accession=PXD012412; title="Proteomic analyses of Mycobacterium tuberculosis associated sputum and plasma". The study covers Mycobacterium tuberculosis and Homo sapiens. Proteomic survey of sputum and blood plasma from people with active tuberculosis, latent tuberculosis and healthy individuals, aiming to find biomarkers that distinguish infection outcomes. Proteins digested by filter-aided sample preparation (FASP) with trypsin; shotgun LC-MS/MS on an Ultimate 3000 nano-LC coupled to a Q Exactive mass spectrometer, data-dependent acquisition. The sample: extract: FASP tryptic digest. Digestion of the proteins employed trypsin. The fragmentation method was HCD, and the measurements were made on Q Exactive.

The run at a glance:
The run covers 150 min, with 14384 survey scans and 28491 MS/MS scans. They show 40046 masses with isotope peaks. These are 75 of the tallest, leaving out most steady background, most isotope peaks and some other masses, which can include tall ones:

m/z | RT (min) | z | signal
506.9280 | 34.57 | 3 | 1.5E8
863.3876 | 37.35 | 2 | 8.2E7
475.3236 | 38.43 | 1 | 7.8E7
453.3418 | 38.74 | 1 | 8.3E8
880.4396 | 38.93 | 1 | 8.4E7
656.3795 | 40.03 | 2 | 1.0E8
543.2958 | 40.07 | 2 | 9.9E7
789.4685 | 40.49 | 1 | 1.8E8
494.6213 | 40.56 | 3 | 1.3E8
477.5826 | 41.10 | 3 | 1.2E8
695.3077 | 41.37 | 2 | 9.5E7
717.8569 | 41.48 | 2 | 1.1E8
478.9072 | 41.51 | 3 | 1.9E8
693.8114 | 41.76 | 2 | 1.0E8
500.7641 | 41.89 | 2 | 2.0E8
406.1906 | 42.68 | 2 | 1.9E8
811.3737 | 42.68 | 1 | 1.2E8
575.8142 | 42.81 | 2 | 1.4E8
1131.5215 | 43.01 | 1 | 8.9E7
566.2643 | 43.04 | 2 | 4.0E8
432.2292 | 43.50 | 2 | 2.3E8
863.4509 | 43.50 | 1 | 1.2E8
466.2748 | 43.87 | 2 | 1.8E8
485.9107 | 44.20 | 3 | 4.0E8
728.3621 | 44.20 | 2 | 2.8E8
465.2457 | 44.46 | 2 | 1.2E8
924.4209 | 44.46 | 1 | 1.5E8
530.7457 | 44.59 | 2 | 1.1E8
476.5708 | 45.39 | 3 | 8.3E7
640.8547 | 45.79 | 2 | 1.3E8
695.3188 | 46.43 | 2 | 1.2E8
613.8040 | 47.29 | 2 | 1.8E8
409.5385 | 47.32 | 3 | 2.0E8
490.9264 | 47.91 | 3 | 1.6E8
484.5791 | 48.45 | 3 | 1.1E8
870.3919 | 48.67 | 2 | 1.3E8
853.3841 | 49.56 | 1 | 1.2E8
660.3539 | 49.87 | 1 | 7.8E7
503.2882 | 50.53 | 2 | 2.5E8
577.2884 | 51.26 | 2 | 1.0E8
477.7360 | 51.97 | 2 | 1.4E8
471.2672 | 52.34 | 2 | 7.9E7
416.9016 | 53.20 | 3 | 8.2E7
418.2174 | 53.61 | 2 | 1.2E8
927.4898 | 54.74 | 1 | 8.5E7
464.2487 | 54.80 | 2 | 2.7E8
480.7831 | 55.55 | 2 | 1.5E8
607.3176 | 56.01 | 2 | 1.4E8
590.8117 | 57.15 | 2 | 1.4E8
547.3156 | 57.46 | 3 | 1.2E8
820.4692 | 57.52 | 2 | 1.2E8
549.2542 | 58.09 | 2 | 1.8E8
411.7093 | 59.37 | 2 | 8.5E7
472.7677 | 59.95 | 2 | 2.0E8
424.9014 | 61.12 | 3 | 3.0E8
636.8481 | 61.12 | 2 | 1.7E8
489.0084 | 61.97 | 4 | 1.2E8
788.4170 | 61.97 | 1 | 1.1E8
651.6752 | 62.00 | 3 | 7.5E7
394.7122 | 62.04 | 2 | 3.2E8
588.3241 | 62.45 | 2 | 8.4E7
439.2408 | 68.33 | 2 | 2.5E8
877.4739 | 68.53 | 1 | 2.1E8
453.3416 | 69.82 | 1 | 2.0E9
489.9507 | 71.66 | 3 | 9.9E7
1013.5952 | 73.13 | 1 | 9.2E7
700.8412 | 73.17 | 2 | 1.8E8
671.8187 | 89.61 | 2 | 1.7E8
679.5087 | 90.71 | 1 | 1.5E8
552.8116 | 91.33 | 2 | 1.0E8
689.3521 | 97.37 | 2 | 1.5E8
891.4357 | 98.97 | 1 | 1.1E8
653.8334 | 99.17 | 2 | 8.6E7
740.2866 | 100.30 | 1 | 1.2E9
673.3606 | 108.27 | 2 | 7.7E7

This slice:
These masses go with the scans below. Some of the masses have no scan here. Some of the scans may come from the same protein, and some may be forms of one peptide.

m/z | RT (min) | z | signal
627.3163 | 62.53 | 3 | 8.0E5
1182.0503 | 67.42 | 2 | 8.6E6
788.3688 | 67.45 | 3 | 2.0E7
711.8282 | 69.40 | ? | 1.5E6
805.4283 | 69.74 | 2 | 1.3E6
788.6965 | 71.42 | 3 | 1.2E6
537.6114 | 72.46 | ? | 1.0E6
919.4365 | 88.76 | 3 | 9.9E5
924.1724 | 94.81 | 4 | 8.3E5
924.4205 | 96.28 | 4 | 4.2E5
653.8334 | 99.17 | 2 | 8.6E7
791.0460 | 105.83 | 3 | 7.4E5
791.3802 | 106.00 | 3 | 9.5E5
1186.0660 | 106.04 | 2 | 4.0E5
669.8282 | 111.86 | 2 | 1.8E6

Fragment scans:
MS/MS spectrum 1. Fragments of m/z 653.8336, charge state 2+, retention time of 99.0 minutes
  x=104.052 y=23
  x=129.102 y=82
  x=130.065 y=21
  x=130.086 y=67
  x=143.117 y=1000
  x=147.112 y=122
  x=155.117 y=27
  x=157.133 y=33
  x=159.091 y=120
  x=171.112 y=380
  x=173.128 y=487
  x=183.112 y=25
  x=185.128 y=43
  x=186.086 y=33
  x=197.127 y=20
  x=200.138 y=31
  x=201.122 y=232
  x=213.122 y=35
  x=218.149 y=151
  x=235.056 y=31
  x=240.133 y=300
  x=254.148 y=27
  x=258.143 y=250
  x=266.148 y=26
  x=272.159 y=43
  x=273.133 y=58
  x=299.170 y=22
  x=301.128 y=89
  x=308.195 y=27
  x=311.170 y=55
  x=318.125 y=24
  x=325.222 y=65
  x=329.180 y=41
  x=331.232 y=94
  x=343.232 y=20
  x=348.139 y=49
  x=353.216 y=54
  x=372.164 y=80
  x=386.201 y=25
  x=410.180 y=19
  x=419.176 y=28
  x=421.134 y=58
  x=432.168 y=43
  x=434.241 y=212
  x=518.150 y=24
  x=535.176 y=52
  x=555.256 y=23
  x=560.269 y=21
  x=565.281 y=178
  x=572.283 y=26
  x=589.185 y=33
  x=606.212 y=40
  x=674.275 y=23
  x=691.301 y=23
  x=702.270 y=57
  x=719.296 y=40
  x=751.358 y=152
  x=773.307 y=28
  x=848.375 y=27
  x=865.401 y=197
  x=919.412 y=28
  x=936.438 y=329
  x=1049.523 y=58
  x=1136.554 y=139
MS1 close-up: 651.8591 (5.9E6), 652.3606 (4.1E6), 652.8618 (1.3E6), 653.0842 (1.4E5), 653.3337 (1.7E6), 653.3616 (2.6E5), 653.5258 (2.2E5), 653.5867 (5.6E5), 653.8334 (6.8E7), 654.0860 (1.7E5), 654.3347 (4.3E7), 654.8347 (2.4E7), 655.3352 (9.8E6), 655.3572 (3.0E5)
Labelled peaks: 147.11 -> y1; 218.15 -> y2; 331.23 -> y3; 434.24 -> y4; 565.28 -> y5; 751.36 -> y6; 865.40 -> y7; 936.44 -> y8; 1049.52 -> y9; 1136.55 -> y10; 171.11 -> b2; 258.14 -> b3; 129.10 -> y1-18; 130.09 -> y1-17; 200.14 -> y2-18; 201.12 -> y2-17; 848.38 -> y7-17; 919.41 -> y8-17; 560.27 -> y10-17^2+; 240.13 -> b3-18; 353.22 -> b4-18; 143.12 -> a2; 157.13 -> internal LA-28; 185.13 -> internal LA; 186.09 -> internal AN; 235.06 -> internal MC; 254.15 -> internal SLA-18; 272.16 -> internal SLA; 273.13 -> internal NW-28; 299.17 -> internal LAN; 301.13 -> internal NW; 318.13 -> internal WM; 348.14 -> internal MCL; 372.16 -> internal ANW; 386.20 -> internal SLAN; 419.18 -> internal MCLA; 421.13 -> internal WMC; 432.17 -> internal NWM; 535.18 -> internal NWMC; 104.05 -> Imm-M; 159.09 -> Imm-W
Plausible peptides:
#1 GISLANWMCLAK | 0.99
Source protein: Lysozyme C (LYZ, P61626)

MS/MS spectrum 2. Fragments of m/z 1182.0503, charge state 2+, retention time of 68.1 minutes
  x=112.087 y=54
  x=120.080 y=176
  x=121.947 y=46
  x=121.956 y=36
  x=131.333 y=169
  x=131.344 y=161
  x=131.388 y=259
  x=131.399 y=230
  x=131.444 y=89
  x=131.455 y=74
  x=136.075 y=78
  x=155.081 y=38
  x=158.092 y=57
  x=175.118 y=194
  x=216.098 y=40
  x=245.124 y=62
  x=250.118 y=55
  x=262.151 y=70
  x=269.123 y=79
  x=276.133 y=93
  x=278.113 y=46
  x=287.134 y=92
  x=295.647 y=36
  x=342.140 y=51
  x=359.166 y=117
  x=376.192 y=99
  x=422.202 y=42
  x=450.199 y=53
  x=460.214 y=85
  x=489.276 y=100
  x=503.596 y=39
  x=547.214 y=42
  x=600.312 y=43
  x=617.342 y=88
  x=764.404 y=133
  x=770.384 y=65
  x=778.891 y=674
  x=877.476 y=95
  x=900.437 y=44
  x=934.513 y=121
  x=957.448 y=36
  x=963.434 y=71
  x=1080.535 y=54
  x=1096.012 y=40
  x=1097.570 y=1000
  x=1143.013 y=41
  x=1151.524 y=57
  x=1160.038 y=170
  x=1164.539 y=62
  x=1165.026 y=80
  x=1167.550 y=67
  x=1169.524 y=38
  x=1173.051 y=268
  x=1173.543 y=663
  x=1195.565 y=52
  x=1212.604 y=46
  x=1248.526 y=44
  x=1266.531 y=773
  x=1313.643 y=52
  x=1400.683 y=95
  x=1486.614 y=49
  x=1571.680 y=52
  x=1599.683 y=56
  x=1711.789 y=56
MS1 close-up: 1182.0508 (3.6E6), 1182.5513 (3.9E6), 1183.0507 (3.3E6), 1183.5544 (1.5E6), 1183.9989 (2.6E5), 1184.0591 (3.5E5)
Labelled peaks: 175.12 -> y1; 262.15 -> y2; 376.19 -> y3; 489.28 -> y4; 617.34 -> y5; 764.40 -> y6; 877.48 -> y7; 934.51 -> y8; 1097.57 -> y9; 1212.60 -> y10; 1313.64 -> y11; 1400.68 -> y12; 778.89 -> y13^2+; 900.44 -> y16^2+; 957.45 -> y17^2+; 1096.01 -> y19^2+; 287.13 -> b3; 450.20 -> b4; 963.43 -> b9; 1151.52 -> b11; 1266.53 -> b12; 1486.61 -> b14; 1599.68 -> b15; 158.09 -> y1-17; 245.12 -> y2-17; 359.17 -> y3-17; 600.31 -> y5-17; 1080.54 -> y9-17; 1195.57 -> y10-17; 770.38 -> y13-17^2+; 1711.79 -> y15-17; 155.08 -> b2-18; 269.12 -> b3-18; 547.21 -> b5-17; 1248.53 -> b12-18; 422.20 -> a4; 1173.05 -> parent-18^2+; 1173.54 -> parent-17^2+; 216.10 -> internal TN; 250.12 -> internal NY-28; 276.13 -> internal FQ; 278.11 -> internal NY; 460.21 -> internal DRST; 112.09 -> Imm-R-17; 120.08 -> Imm-F; 136.08 -> Imm-Y
Plausible peptides:
#1 ATNYNAGDRSTDYGIFQINSR | 0.99
Source protein: Lysozyme C (LYZ, P61626)

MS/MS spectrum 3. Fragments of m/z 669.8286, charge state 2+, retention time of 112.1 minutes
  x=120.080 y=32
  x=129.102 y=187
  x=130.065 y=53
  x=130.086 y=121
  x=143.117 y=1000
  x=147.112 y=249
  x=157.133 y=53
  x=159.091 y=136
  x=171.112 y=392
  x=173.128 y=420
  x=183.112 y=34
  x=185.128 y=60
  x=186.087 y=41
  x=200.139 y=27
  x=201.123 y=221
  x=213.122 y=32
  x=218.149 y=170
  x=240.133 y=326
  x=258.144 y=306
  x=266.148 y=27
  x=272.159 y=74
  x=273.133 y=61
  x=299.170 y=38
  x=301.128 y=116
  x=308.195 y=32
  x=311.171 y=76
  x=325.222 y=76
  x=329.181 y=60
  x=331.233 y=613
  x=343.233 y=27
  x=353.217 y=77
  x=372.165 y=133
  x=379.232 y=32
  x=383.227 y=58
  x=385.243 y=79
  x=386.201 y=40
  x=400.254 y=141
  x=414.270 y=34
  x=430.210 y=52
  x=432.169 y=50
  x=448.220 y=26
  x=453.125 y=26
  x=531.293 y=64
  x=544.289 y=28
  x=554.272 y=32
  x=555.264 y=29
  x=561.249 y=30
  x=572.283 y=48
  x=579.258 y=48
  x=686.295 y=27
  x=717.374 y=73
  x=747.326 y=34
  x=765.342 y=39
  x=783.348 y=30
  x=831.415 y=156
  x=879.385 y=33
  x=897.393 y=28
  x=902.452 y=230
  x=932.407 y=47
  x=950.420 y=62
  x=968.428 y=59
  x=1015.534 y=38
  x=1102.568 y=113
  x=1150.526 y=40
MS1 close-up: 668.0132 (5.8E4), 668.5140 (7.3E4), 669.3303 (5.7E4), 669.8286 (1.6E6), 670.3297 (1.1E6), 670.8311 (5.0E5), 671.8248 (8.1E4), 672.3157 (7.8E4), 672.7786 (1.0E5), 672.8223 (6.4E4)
Against scan 1, this peptide measures about 31.99 Da heavier. The peaks in common include that scan's b2, b3, y1, y2 and y3. Moved by the same mass: scan 1's y6 to 783.35, y7 to 897.39, y8 to 968.43.
Labelled peaks: 147.11 -> y1; 218.15 -> y2; 331.23 -> y3; 783.35 -> y6; 897.39 -> y7; 968.43 -> y8; 171.11 -> b2; 258.14 -> b3; 129.10 -> y1-18; 130.09 -> y1-17; 200.14 -> y2-18; 201.12 -> y2-17; 448.22 -> y4-18; 1150.53 -> y10-18; 240.13 -> b3-18; 353.22 -> b4-18; 143.12 -> a2; 157.13 -> internal LA-28; 185.13 -> internal LA; 186.09 -> internal AN; 272.16 -> internal SLA; 273.13 -> internal NW-28; 299.17 -> internal LAN; 301.13 -> internal NW; 372.17 -> internal ANW; 385.24 -> internal ISLA; 386.20 -> internal SLAN; 432.17 -> internal NWM; 453.13 -> internal WMC[Dioxidation]; 159.09 -> Imm-W
Plausible peptides:
#1 GISLANWMC[Dioxidation]LAK | 0.70
#2 GISLANW[Dioxidation]MCLAK | 0.10
#3 GISLANWM[Dioxidation]CLAK | 0.10
Source protein: Lysozyme C (LYZ, P61626)

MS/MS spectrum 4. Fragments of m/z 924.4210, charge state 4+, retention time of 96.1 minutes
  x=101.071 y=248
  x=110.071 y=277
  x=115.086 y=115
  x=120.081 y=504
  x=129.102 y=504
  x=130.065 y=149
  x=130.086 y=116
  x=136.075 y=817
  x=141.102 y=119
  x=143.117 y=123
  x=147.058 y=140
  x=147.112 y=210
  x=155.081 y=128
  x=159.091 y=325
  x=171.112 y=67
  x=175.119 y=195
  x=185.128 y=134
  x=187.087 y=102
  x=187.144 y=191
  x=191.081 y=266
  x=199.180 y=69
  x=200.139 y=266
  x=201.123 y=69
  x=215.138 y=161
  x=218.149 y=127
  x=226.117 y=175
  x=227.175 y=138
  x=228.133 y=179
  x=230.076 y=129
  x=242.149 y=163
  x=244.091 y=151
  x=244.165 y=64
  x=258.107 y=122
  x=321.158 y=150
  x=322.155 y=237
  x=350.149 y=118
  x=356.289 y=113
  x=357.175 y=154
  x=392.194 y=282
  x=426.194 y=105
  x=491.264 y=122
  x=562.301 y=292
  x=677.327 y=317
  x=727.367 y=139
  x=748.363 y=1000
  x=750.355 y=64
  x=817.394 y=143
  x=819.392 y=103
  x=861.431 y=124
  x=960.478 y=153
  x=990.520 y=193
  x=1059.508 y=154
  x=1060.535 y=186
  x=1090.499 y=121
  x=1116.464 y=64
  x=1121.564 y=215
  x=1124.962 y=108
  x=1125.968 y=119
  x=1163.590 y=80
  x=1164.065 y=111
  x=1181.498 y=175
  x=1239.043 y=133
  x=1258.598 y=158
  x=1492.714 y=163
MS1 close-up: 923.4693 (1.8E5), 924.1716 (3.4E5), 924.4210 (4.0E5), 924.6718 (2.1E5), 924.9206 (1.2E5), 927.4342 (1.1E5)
Labelled peaks: 147.11 -> y1; 218.15 -> y2; 321.16 -> y3; 392.19 -> y4; 491.26 -> y5; 562.30 -> y6; 677.33 -> y7; 748.36 -> y8; 350.15 -> b2; 1125.97 -> b21^2+; 1239.04 -> b23^2+; 129.10 -> y1-18; 130.09 -> y1-17; 200.14 -> y2-18; 201.12 -> y2-17; 322.16 -> a2; 226.12 -> internal PGA; 228.13 -> internal GAV; 242.15 -> internal AVA; 258.11 -> internal ADA; 357.18 -> internal LQD; 101.07 -> Imm-Q; 110.07 -> Imm-H; 136.08 -> Imm-Y; 159.09 -> Imm-W
Plausible peptides:
#1 YWCNDGK[Lactyl]TPGAVNACHLSCSALLQDNIADAVACAK | 0.35
#2 something unlisted | 0.65
Source protein: Lysozyme C (LYZ, P61626), if the peptide is right

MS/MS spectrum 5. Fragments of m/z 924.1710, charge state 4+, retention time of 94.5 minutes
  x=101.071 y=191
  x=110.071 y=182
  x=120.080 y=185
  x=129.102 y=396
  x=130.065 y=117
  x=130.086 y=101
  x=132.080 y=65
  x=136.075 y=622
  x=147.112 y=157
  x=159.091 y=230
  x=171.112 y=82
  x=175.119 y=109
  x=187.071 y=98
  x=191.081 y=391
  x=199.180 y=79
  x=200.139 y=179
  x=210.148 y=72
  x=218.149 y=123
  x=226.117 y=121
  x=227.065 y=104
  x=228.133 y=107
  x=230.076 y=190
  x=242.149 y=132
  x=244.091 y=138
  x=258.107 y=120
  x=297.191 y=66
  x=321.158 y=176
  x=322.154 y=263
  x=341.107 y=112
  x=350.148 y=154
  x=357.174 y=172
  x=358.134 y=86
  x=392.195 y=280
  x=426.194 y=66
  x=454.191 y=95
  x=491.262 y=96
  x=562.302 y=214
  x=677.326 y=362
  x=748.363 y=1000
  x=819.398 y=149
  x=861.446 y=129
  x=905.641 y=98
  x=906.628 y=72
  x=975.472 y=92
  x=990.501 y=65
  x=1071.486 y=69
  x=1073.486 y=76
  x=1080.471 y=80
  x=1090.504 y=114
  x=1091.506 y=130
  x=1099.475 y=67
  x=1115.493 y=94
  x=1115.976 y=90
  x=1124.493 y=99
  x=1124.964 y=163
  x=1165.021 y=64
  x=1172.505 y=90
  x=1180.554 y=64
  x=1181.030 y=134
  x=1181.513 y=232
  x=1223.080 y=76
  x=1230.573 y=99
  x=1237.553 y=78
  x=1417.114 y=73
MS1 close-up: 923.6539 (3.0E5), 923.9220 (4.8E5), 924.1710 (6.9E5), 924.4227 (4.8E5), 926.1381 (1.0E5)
Labelled peaks: 147.11 -> y1; 218.15 -> y2; 321.16 -> y3; 392.20 -> y4; 491.26 -> y5; 562.30 -> y6; 677.33 -> y7; 748.36 -> y8; 861.45 -> y9; 350.15 -> b2; 1417.11 -> b26^2+; 129.10 -> y1-18; 130.09 -> y1-17; 200.14 -> y2-18; 1073.49 -> y11-17; 322.15 -> a2; 171.11 -> internal AV; 187.07 -> internal AD; 226.12 -> internal PGA; 228.13 -> internal NI; 230.08 -> internal ND; 242.15 -> internal LQ; 244.09 -> internal QD; 258.11 -> internal ADA; 357.17 -> internal LQD; 358.13 -> internal QDN; 101.07 -> Imm-Q; 110.07 -> Imm-H; 136.08 -> Imm-Y; 159.09 -> Imm-W
Plausible peptides:
#1 YWCNDGKTPGAVNACHLSC[Propionamide]SALLQDNIADAVACAK | 0.30
#2 something unlisted | 0.70
Source protein: Lysozyme C (LYZ, P61626), if the peptide is right

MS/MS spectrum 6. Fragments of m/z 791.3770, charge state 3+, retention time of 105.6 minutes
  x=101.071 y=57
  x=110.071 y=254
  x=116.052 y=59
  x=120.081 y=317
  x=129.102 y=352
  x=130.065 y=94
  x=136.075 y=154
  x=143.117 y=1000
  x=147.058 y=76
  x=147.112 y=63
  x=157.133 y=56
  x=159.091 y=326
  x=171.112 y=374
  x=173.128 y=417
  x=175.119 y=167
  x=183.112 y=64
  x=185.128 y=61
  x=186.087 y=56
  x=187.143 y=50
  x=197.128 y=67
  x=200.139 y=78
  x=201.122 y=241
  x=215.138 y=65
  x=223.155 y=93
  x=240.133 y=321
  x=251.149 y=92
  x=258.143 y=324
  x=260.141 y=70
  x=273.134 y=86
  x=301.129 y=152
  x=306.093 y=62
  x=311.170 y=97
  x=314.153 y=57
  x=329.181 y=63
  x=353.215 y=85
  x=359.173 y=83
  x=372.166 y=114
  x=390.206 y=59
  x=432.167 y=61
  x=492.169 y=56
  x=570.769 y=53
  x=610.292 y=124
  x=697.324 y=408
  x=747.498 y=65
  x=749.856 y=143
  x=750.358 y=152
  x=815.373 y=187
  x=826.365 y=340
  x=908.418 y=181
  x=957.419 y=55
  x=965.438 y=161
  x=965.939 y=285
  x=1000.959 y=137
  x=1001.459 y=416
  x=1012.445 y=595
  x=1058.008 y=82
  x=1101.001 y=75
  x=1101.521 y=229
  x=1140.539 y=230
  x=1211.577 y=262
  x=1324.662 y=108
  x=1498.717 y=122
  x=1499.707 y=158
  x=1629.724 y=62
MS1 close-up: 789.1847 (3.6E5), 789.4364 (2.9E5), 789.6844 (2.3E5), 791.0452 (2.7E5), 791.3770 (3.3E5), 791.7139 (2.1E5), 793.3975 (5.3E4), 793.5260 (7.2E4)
Labelled peaks: no assignments
Plausible peptides: unidentified

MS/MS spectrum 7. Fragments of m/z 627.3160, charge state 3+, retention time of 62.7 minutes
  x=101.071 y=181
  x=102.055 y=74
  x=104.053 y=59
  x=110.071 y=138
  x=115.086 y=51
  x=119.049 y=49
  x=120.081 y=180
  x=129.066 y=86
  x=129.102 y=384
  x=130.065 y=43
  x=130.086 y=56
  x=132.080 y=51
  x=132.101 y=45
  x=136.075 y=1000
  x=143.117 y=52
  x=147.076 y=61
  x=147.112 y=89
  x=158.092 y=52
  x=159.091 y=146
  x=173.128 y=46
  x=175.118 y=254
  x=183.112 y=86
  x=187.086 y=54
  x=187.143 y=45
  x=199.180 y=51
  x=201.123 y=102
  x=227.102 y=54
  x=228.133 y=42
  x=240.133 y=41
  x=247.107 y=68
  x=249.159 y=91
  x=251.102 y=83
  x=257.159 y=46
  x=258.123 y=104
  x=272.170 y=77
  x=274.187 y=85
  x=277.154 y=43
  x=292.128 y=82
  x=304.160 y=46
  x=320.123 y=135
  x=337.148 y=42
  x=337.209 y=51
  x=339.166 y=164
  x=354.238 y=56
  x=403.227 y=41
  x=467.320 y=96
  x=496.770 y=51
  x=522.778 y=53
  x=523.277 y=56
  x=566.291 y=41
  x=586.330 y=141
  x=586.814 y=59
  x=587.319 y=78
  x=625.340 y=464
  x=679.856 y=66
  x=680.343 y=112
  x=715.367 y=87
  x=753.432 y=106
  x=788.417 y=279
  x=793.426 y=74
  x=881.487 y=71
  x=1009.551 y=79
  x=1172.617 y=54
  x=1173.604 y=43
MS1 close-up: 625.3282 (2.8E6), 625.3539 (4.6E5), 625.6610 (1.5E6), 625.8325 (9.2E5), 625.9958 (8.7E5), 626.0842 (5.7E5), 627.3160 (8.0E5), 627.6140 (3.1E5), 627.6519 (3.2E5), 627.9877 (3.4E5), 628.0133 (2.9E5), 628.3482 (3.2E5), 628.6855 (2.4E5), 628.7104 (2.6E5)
Labelled peaks: 175.12 -> y1; 272.17 -> y2; 625.34 -> y6; 753.43 -> y7; 881.49 -> y8; 1009.55 -> y9; 1172.62 -> y10; 586.81 -> y10^2+; 679.86 -> y11^2+; 715.37 -> y12^2+; 158.09 -> y1-17; 496.77 -> y9-17^2+; 320.12 -> b3-18; 147.08 -> a2; 249.16 -> internal YL-28; 251.10 -> internal SY; 257.16 -> internal QK; 258.12 -> internal AW; 277.15 -> internal YL; 292.13 -> internal YQ; 101.07 -> Imm-Q; 136.08 -> Imm-Y; 159.09 -> Imm-W; 587.32 -> y10^2+ 13C
Plausible peptides:
#1 SSYLAWYQQKPGQAPR | 0.99
Source protein: Immunoglobulin kappa variable 3-20 (IGKV3-20, P01619) (or a close relative)

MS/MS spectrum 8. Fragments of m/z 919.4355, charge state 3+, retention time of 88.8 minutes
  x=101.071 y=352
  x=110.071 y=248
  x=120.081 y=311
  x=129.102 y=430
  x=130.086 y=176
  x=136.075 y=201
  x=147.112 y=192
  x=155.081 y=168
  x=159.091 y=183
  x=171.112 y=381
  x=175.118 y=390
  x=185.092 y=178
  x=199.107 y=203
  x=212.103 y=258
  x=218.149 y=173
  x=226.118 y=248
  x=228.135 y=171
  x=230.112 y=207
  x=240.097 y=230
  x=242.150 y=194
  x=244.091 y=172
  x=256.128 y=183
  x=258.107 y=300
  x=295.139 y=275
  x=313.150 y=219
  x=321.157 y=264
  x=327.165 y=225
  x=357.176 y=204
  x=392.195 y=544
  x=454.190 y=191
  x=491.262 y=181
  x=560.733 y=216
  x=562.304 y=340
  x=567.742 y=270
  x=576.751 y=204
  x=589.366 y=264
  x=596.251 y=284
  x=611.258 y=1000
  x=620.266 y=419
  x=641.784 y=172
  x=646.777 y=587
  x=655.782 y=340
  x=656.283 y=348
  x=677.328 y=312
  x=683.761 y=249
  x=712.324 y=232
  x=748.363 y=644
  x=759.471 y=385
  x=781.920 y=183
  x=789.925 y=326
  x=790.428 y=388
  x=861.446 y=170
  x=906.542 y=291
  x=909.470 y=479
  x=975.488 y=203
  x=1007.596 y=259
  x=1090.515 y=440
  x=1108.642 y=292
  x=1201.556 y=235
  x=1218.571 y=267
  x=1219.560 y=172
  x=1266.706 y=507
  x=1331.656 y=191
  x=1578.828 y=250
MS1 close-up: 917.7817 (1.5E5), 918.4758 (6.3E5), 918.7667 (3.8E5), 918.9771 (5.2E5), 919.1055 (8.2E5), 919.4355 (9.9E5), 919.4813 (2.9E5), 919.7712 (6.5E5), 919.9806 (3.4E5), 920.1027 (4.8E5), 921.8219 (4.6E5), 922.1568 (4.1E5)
Labelled peaks: 147.11 -> y1; 218.15 -> y2; 321.16 -> y3; 392.20 -> y4; 491.26 -> y5; 562.30 -> y6; 677.33 -> y7; 748.36 -> y8; 861.45 -> y9; 975.49 -> y10; 1090.52 -> y11; 1218.57 -> y12; 1331.66 -> y13; 199.11 -> b2; 256.13 -> b3; 327.17 -> b4; 129.10 -> y1-18; 130.09 -> y1-17; 1201.56 -> y12-17; 171.11 -> a2; 228.14 -> a3; 226.12 -> internal PGA; 242.15 -> internal AVA; 357.18 -> internal LQD; 101.07 -> Imm-Q; 110.07 -> Imm-H
Plausible peptides:
#1 TPGAVNACHLSCSALLQDNIADAVACAK | 0.90
Source protein: Lysozyme C (LYZ, P61626)
Probable co-eluting peptide: QEPSQGTTTFAVTSILR/2 at m/z 918.48, with 175.12 -> y1; 258.11 -> b2; 589.37 -> y5; 759.47 -> y7; 906.54 -> y8; 1266.71 -> y12

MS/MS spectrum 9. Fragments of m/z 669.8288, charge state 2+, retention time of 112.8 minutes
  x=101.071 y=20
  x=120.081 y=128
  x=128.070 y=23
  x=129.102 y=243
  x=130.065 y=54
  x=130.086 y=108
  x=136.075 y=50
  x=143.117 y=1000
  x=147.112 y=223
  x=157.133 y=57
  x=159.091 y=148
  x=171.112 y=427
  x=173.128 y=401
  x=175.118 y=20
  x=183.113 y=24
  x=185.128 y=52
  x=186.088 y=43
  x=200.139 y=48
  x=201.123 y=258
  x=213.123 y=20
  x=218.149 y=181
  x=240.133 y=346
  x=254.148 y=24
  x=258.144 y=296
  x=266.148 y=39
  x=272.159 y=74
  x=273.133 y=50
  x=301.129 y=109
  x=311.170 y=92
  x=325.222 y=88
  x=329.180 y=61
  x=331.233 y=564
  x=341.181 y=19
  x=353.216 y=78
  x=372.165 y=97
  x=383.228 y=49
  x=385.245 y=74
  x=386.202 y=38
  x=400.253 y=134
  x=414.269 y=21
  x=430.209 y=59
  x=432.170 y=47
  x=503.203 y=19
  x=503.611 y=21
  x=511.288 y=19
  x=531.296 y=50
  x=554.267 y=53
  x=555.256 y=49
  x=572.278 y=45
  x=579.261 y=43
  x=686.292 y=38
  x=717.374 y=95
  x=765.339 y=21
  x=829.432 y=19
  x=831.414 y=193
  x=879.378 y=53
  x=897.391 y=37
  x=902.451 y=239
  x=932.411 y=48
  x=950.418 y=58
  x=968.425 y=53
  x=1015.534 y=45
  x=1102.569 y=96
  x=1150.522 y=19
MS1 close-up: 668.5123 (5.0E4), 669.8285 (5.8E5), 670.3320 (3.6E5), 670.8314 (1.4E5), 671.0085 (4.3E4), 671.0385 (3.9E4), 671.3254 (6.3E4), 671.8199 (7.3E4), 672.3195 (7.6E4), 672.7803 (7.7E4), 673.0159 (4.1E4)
Labelled peaks: 147.11 -> y1; 218.15 -> y2; 331.23 -> y3; 897.39 -> y7; 968.43 -> y8; 171.11 -> b2; 258.14 -> b3; 129.10 -> y1-18; 130.09 -> y1-17; 200.14 -> y2-18; 201.12 -> y2-17; 240.13 -> b3-18; 353.22 -> b4-18; 143.12 -> a2; 157.13 -> internal LA-28; 185.13 -> internal LA; 186.09 -> internal AN; 254.15 -> internal SLA-18; 272.16 -> internal SLA; 273.13 -> internal NW-28; 301.13 -> internal NW; 372.17 -> internal ANW; 385.25 -> internal ISLA; 386.20 -> internal SLAN; 432.17 -> internal NWM; 503.20 -> internal ANWM; 159.09 -> Imm-W
Plausible peptides:
#1 GISLANWMC[Dioxidation]LAK | 0.35
#2 GISLANW[Dioxidation]MCLAK | 0.25
#3 GISLANWM[Dioxidation]CLAK | 0.25
Source protein: Lysozyme C (LYZ, P61626)

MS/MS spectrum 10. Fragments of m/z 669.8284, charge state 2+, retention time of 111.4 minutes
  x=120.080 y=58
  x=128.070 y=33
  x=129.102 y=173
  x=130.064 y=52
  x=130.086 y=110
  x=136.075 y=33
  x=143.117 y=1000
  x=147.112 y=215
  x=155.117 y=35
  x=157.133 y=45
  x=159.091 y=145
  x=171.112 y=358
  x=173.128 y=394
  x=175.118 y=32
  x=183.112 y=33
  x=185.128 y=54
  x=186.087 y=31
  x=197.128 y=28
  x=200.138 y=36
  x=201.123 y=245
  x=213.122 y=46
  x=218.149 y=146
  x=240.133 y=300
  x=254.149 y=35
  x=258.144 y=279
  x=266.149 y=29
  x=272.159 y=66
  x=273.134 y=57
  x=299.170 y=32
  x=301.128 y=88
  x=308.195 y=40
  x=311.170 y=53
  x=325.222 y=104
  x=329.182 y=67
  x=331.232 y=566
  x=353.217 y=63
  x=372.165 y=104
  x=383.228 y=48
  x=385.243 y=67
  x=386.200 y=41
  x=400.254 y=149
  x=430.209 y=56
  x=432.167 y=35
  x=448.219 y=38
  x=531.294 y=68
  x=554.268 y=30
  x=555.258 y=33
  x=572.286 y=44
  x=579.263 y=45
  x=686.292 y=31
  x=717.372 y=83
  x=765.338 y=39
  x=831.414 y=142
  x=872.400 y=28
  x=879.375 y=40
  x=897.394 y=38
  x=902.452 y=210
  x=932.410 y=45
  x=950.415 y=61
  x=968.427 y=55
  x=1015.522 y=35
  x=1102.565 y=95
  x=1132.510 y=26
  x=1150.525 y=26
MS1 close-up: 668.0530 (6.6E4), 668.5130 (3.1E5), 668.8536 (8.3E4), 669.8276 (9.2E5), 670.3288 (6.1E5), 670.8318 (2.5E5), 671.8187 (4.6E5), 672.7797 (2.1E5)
Against scan 1, this peptide measures about 31.99 Da heavier. Shared peaks include scan 1's b2, b3, y1, y2 and y3. Moved by the same mass: scan 1's y7 to 897.39, y8 to 968.43.
Labelled peaks: 147.11 -> y1; 218.15 -> y2; 331.23 -> y3; 897.39 -> y7; 968.43 -> y8; 171.11 -> b2; 258.14 -> b3; 129.10 -> y1-18; 130.09 -> y1-17; 200.14 -> y2-18; 201.12 -> y2-17; 448.22 -> y4-18; 1150.53 -> y10-18; 240.13 -> b3-18; 353.22 -> b4-18; 143.12 -> a2; 157.13 -> internal LA-28; 185.13 -> internal LA; 186.09 -> internal AN; 254.15 -> internal SLA-18; 272.16 -> internal SLA; 273.13 -> internal NW-28; 299.17 -> internal LAN; 301.13 -> internal NW; 372.17 -> internal ANW; 385.24 -> internal ISLA; 386.20 -> internal SLAN; 432.17 -> internal NWM; 159.09 -> Imm-W
Plausible peptides:
#1 GISLANWMC[Dioxidation]LAK | 0.65
#2 GISLANW[Dioxidation]MCLAK | 0.15
#3 GISLANWM[Dioxidation]CLAK | 0.10
Source protein: Lysozyme C (LYZ, P61626)

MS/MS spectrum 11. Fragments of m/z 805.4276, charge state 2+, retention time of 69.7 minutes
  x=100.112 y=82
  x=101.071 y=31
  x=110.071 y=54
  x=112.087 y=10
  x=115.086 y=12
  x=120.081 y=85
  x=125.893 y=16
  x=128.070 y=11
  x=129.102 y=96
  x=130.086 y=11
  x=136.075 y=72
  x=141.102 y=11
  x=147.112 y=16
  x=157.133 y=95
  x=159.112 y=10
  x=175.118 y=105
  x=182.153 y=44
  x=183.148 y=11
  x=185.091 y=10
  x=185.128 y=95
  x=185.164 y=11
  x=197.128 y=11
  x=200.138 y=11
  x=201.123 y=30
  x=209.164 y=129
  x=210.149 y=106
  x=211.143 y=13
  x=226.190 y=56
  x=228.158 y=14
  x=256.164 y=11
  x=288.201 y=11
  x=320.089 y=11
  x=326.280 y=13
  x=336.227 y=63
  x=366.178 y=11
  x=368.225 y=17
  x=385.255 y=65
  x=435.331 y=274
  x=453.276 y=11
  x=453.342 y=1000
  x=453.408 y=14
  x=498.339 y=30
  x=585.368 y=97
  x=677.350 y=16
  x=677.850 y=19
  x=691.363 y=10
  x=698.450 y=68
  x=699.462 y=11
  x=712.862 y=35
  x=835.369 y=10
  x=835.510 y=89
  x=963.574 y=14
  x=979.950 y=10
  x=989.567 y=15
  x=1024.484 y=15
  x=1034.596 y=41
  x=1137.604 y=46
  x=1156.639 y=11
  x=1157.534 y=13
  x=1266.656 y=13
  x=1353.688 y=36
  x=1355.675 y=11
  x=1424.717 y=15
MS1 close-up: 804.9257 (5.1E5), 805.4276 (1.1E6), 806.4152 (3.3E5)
Labelled peaks: 175.12 -> y1; 288.20 -> y2; 385.26 -> y3; 498.34 -> y4; 585.37 -> y5; 698.45 -> y6; 835.51 -> y7; 963.57 -> y8; 1034.60 -> y9; 1137.60 -> y10; 1266.66 -> y11; 1353.69 -> y12; 677.35 -> y12^2+; 1424.72 -> y13; 712.86 -> y13^2+; 185.13 -> b2; 256.16 -> b3; 1024.48 -> b10; 368.23 -> y3-17; 157.13 -> a2; 320.09 -> internal SEC; 101.07 -> Imm-Q; 110.07 -> Imm-H; 112.09 -> Imm-R-17; 677.85 -> y12^2+ 13C
Plausible peptides:
#1 ALASECAQHLSLPLR selected as M+1 | 0.99
Source protein: Peptidoglycan recognition protein 1 (PGLYRP1, O75594)

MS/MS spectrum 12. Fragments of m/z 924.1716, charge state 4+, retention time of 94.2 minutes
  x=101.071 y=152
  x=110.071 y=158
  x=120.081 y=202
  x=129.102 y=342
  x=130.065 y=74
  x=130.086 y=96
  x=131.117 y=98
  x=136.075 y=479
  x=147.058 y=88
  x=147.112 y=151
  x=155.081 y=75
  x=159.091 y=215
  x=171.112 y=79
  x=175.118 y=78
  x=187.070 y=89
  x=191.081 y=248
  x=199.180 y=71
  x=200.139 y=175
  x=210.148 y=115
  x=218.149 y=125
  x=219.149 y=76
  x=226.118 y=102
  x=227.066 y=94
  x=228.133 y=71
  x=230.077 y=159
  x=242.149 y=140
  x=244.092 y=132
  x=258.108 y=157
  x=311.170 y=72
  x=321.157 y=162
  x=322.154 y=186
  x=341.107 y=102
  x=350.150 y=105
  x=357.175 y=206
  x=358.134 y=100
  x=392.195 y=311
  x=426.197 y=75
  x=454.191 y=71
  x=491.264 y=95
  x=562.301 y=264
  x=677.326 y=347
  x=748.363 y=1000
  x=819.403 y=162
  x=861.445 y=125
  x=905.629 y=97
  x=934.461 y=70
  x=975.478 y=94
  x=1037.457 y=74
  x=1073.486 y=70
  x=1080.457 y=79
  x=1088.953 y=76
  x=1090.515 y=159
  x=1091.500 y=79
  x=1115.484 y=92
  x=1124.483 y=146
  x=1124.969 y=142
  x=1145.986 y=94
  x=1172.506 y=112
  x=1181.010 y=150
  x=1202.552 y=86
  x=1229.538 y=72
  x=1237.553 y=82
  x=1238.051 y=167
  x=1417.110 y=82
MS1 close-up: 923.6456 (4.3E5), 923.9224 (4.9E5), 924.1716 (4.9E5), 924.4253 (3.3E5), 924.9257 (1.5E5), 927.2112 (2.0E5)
Labelled peaks: 147.11 -> y1; 218.15 -> y2; 321.16 -> y3; 392.20 -> y4; 491.26 -> y5; 562.30 -> y6; 677.33 -> y7; 748.36 -> y8; 861.45 -> y9; 975.48 -> y10; 1090.52 -> y11; 350.15 -> b2; 1417.11 -> b26^2+; 129.10 -> y1-18; 130.09 -> y1-17; 200.14 -> y2-18; 1073.49 -> y11-17; 322.15 -> a2; 155.08 -> internal PG; 171.11 -> internal AV; 187.07 -> internal AD; 226.12 -> internal PGA; 228.13 -> internal NI; 230.08 -> internal ND; 242.15 -> internal LQ; 244.09 -> internal QD; 258.11 -> internal ADA; 357.18 -> internal LQD; 358.13 -> internal QDN; 101.07 -> Imm-Q; 110.07 -> Imm-H; 136.08 -> Imm-Y; 159.09 -> Imm-W
Plausible peptides:
#1 YWCNDGKTPGAVNAC[Propionamide]HLSCSALLQDNIADAVACAK | 0.25
#2 something unlisted | 0.75
Source protein: Lysozyme C (LYZ, P61626), if the peptide is right

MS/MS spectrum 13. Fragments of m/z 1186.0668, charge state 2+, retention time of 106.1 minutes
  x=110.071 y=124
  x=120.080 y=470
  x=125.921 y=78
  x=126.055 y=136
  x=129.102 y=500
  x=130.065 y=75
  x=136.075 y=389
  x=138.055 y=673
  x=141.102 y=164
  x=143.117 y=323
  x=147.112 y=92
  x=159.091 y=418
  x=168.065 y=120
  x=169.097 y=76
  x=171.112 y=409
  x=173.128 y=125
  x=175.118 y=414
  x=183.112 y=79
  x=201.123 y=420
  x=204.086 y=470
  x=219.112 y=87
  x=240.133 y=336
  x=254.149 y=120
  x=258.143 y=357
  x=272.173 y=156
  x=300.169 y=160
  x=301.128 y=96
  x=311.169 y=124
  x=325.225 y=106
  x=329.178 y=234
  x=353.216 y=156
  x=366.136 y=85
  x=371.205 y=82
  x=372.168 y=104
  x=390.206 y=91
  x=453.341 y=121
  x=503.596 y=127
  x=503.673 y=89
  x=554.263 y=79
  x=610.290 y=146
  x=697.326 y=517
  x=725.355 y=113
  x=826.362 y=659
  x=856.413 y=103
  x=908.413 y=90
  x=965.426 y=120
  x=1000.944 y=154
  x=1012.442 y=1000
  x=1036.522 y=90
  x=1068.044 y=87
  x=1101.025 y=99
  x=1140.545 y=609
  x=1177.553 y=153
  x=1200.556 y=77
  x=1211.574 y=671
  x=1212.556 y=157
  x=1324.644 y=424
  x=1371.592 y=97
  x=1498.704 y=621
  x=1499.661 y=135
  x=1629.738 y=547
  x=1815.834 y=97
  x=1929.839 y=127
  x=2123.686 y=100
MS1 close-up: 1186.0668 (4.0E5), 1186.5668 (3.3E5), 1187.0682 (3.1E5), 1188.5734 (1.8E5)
Against scan 1, the neutral mass is about 1064.47 Da heavier. Shared peaks include that scan's b2 and b3. Shifted by that mass: that scan's y1 to 1211.57 (y10 here), y4 to 1498.70 (y12 here), y5 to 1629.74 (y13 here), y6 to 1815.83 (y14 here), y7 to 1929.84 (y15 here).
Labelled peaks: 175.12 -> y1; 390.21 -> y3; 610.29 -> y5; 697.33 -> y6; 826.36 -> y7; 1012.44 -> y8; 1140.55 -> y9; 1211.57 -> y10; 1324.64 -> y11; 1498.70 -> y12; 1629.74 -> y13; 1815.83 -> y14; 908.41 -> y14^2+; 1929.84 -> y15; 965.43 -> y15^2+; 1000.94 -> y16^2+; 1101.03 -> y18^2+; 171.11 -> b2; 258.14 -> b3; 240.13 -> b3-18; 353.22 -> b4-18; 725.36 -> b7-17; 856.41 -> b8-17; 143.12 -> a2; 1177.55 -> parent-17^2+; 173.13 -> internal IS-28; 183.11 -> internal IS-18; 201.12 -> internal IS; 301.13 -> internal NW; 136.08 -> Imm-Y; 159.09 -> Imm-W
Plausible peptides:
#1 GISLANWMC[Propionamide]LAKWESGYNTR | 0.90
Source protein: Lysozyme C (LYZ, P61626)

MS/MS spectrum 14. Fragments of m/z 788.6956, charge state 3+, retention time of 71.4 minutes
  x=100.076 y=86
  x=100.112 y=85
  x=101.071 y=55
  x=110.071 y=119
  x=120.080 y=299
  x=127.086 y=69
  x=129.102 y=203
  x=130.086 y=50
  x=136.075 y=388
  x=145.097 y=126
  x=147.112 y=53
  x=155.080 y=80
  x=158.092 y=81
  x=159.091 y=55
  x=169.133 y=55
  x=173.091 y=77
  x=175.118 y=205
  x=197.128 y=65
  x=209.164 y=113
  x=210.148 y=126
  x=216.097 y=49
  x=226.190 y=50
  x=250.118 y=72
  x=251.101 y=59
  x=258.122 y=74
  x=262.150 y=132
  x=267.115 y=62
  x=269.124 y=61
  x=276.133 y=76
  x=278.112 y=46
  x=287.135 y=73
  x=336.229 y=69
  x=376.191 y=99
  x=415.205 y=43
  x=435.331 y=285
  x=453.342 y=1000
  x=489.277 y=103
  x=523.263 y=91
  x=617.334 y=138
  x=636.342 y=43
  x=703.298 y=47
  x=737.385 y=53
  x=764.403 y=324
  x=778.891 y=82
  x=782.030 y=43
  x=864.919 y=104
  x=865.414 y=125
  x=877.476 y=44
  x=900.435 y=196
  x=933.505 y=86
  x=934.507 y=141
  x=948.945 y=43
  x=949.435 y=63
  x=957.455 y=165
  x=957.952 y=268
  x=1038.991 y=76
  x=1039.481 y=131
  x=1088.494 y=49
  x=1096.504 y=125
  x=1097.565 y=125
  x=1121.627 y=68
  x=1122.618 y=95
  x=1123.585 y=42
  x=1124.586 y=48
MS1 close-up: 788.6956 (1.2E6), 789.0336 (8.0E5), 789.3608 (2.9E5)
Against scan 2, the neutral mass is about 0.98 Da heavier. The peaks in common include that scan's y4, y5, y6, y7, y8, y9, y13^2+ and y16^2+. Shifted by that mass, divided by the ion's charge: scan 2's y17^2+ to 957.95, y19^2+ to 1096.50.
Labelled peaks: 175.12 -> y1; 262.15 -> y2; 376.19 -> y3; 489.28 -> y4; 617.33 -> y5; 764.40 -> y6; 877.48 -> y7; 934.51 -> y8; 1097.57 -> y9; 778.89 -> y13^2+; 864.92 -> y15^2+; 900.44 -> y16^2+; 957.95 -> y17^2+; 1039.48 -> y18^2+; 1096.50 -> y19^2+; 173.09 -> b2; 287.14 -> b3; 158.09 -> y1-17; 948.95 -> y17-18^2+; 949.44 -> y17-17^2+; 155.08 -> b2-18; 269.12 -> b3-18; 145.10 -> a2; 216.10 -> internal TN; 250.12 -> internal NY-28; 276.13 -> internal FQ; 278.11 -> internal NY; 101.07 -> Imm-Q; 120.08 -> Imm-F; 136.08 -> Imm-Y; 865.41 -> y15^2+ 13C
Plausible peptides:
#1 ATNYN[Deamidated]AGDRSTDYGIFQINSR | 0.95
Source protein: Lysozyme C (LYZ, P61626)

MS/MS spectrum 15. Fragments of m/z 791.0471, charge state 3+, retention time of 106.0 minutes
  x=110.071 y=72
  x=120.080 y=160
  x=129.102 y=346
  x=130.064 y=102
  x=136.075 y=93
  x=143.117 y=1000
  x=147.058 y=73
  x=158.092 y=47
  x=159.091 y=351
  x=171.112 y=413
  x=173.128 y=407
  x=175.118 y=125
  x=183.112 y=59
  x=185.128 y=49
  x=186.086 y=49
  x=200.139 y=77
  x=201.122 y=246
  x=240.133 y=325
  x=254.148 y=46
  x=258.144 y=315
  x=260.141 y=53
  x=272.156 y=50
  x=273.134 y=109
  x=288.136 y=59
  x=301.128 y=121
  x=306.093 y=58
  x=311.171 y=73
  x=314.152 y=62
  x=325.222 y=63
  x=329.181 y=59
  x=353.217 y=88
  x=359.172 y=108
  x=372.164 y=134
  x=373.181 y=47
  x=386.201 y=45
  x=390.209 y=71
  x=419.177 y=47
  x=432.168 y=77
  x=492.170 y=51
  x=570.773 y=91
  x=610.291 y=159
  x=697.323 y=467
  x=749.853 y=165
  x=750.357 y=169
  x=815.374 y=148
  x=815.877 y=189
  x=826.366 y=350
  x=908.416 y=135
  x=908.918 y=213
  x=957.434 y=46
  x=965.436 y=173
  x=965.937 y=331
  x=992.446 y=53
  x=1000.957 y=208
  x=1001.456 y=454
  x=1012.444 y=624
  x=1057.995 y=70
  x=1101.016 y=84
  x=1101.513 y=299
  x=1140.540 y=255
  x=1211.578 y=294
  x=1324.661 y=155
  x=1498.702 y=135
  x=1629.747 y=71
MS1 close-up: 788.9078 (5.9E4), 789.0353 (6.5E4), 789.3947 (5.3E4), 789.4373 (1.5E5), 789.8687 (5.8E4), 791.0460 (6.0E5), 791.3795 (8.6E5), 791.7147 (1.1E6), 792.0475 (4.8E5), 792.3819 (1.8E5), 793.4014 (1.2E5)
The same neutral mass as scan 13, at another charge and at about the same time. Recurring here: scan 13's y10, y11, y12, y13, y14^2+, y15^2+, y16^2+ and y18^2+.
Labelled peaks: 175.12 -> y1; 390.21 -> y3; 610.29 -> y5; 697.32 -> y6; 826.37 -> y7; 1012.44 -> y8; 1140.54 -> y9; 570.77 -> y9^2+; 1211.58 -> y10; 1324.66 -> y11; 1498.70 -> y12; 749.85 -> y12^2+; 1629.75 -> y13; 815.37 -> y13^2+; 908.42 -> y14^2+; 965.44 -> y15^2+; 1000.96 -> y16^2+; 1101.02 -> y18^2+; 171.11 -> b2; 258.14 -> b3; 158.09 -> y1-17; 373.18 -> y3-17; 992.45 -> y16-17^2+; 240.13 -> b3-18; 353.22 -> b4-18; 143.12 -> a2; 173.13 -> internal IS-28; 183.11 -> internal IS-18; 185.13 -> internal LA; 186.09 -> internal AN; 200.14 -> internal AK; 201.12 -> internal IS; 260.14 -> internal C[Propionamide]L-28; 273.13 -> internal NW-28; 288.14 -> internal C[Propionamide]L; 301.13 -> internal NW; 306.09 -> internal MC[Propionamide]; 359.17 -> internal C[Propionamide]LA; 372.16 -> internal ANW; 386.20 -> internal SLAN; 419.18 -> internal MC[Propionamide]L; 432.17 -> internal NWM; 492.17 -> internal WMC[Propionamide]; 136.08 -> Imm-Y; 159.09 -> Imm-W; 750.36 -> y12^2+ 13C; 815.88 -> y13^2+ 13C; 908.92 -> y14^2+ 13C; 965.94 -> y15^2+ 13C; 1001.46 -> y16^2+ 13C
Plausible peptides:
#1 GISLANWMC[Propionamide]LAKWESGYNTR | 0.90
Source protein: Lysozyme C (LYZ, P61626)

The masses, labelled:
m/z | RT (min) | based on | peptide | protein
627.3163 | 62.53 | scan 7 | SSYLAWYQQKPGQAPR | IGKV3-20 (or a close relative)
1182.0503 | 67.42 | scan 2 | ATNYNAGDRSTDYGIFQINSR | LYZ
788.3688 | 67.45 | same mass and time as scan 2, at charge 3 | ATNYNAGDRSTDYGIFQINSR | LYZ
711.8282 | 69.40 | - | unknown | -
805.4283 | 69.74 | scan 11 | ALASECAQHLSLPLR selected as M+1 | PGLYRP1
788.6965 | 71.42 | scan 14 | ATNYN[Deamidated]AGDRSTDYGIFQINSR | LYZ
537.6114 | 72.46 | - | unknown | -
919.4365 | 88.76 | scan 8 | TPGAVNACHLSCSALLQDNIADAVACAK | LYZ
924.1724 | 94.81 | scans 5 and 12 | YWCNDGKTPGAVNACHLSC[Propionamide]SALLQDNIADAVACAK (only a guess) | LYZ, if the peptide is right
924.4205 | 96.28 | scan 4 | YWCNDGK[Lactyl]TPGAVNACHLSCSALLQDNIADAVACAK (only a guess) | LYZ, if the peptide is right
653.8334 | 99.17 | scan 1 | GISLANWMCLAK | LYZ
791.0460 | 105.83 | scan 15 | GISLANWMC[Propionamide]LAKWESGYNTR | LYZ
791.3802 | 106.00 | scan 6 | unknown | -
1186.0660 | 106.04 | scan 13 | GISLANWMC[Propionamide]LAKWESGYNTR | LYZ
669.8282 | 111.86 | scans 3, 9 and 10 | GISLANWMC[Dioxidation]LAK (site uncertain) | LYZ

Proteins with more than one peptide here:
- Scans 1, 2, 3, 8, 9, 10, 13, 14 and 15: 4 peptides of Lysozyme C (LYZ, P61626). These scans cover residues 40-80 and 88-115 of its 148 residues. Scans 4, 5 and 12 may belong here too.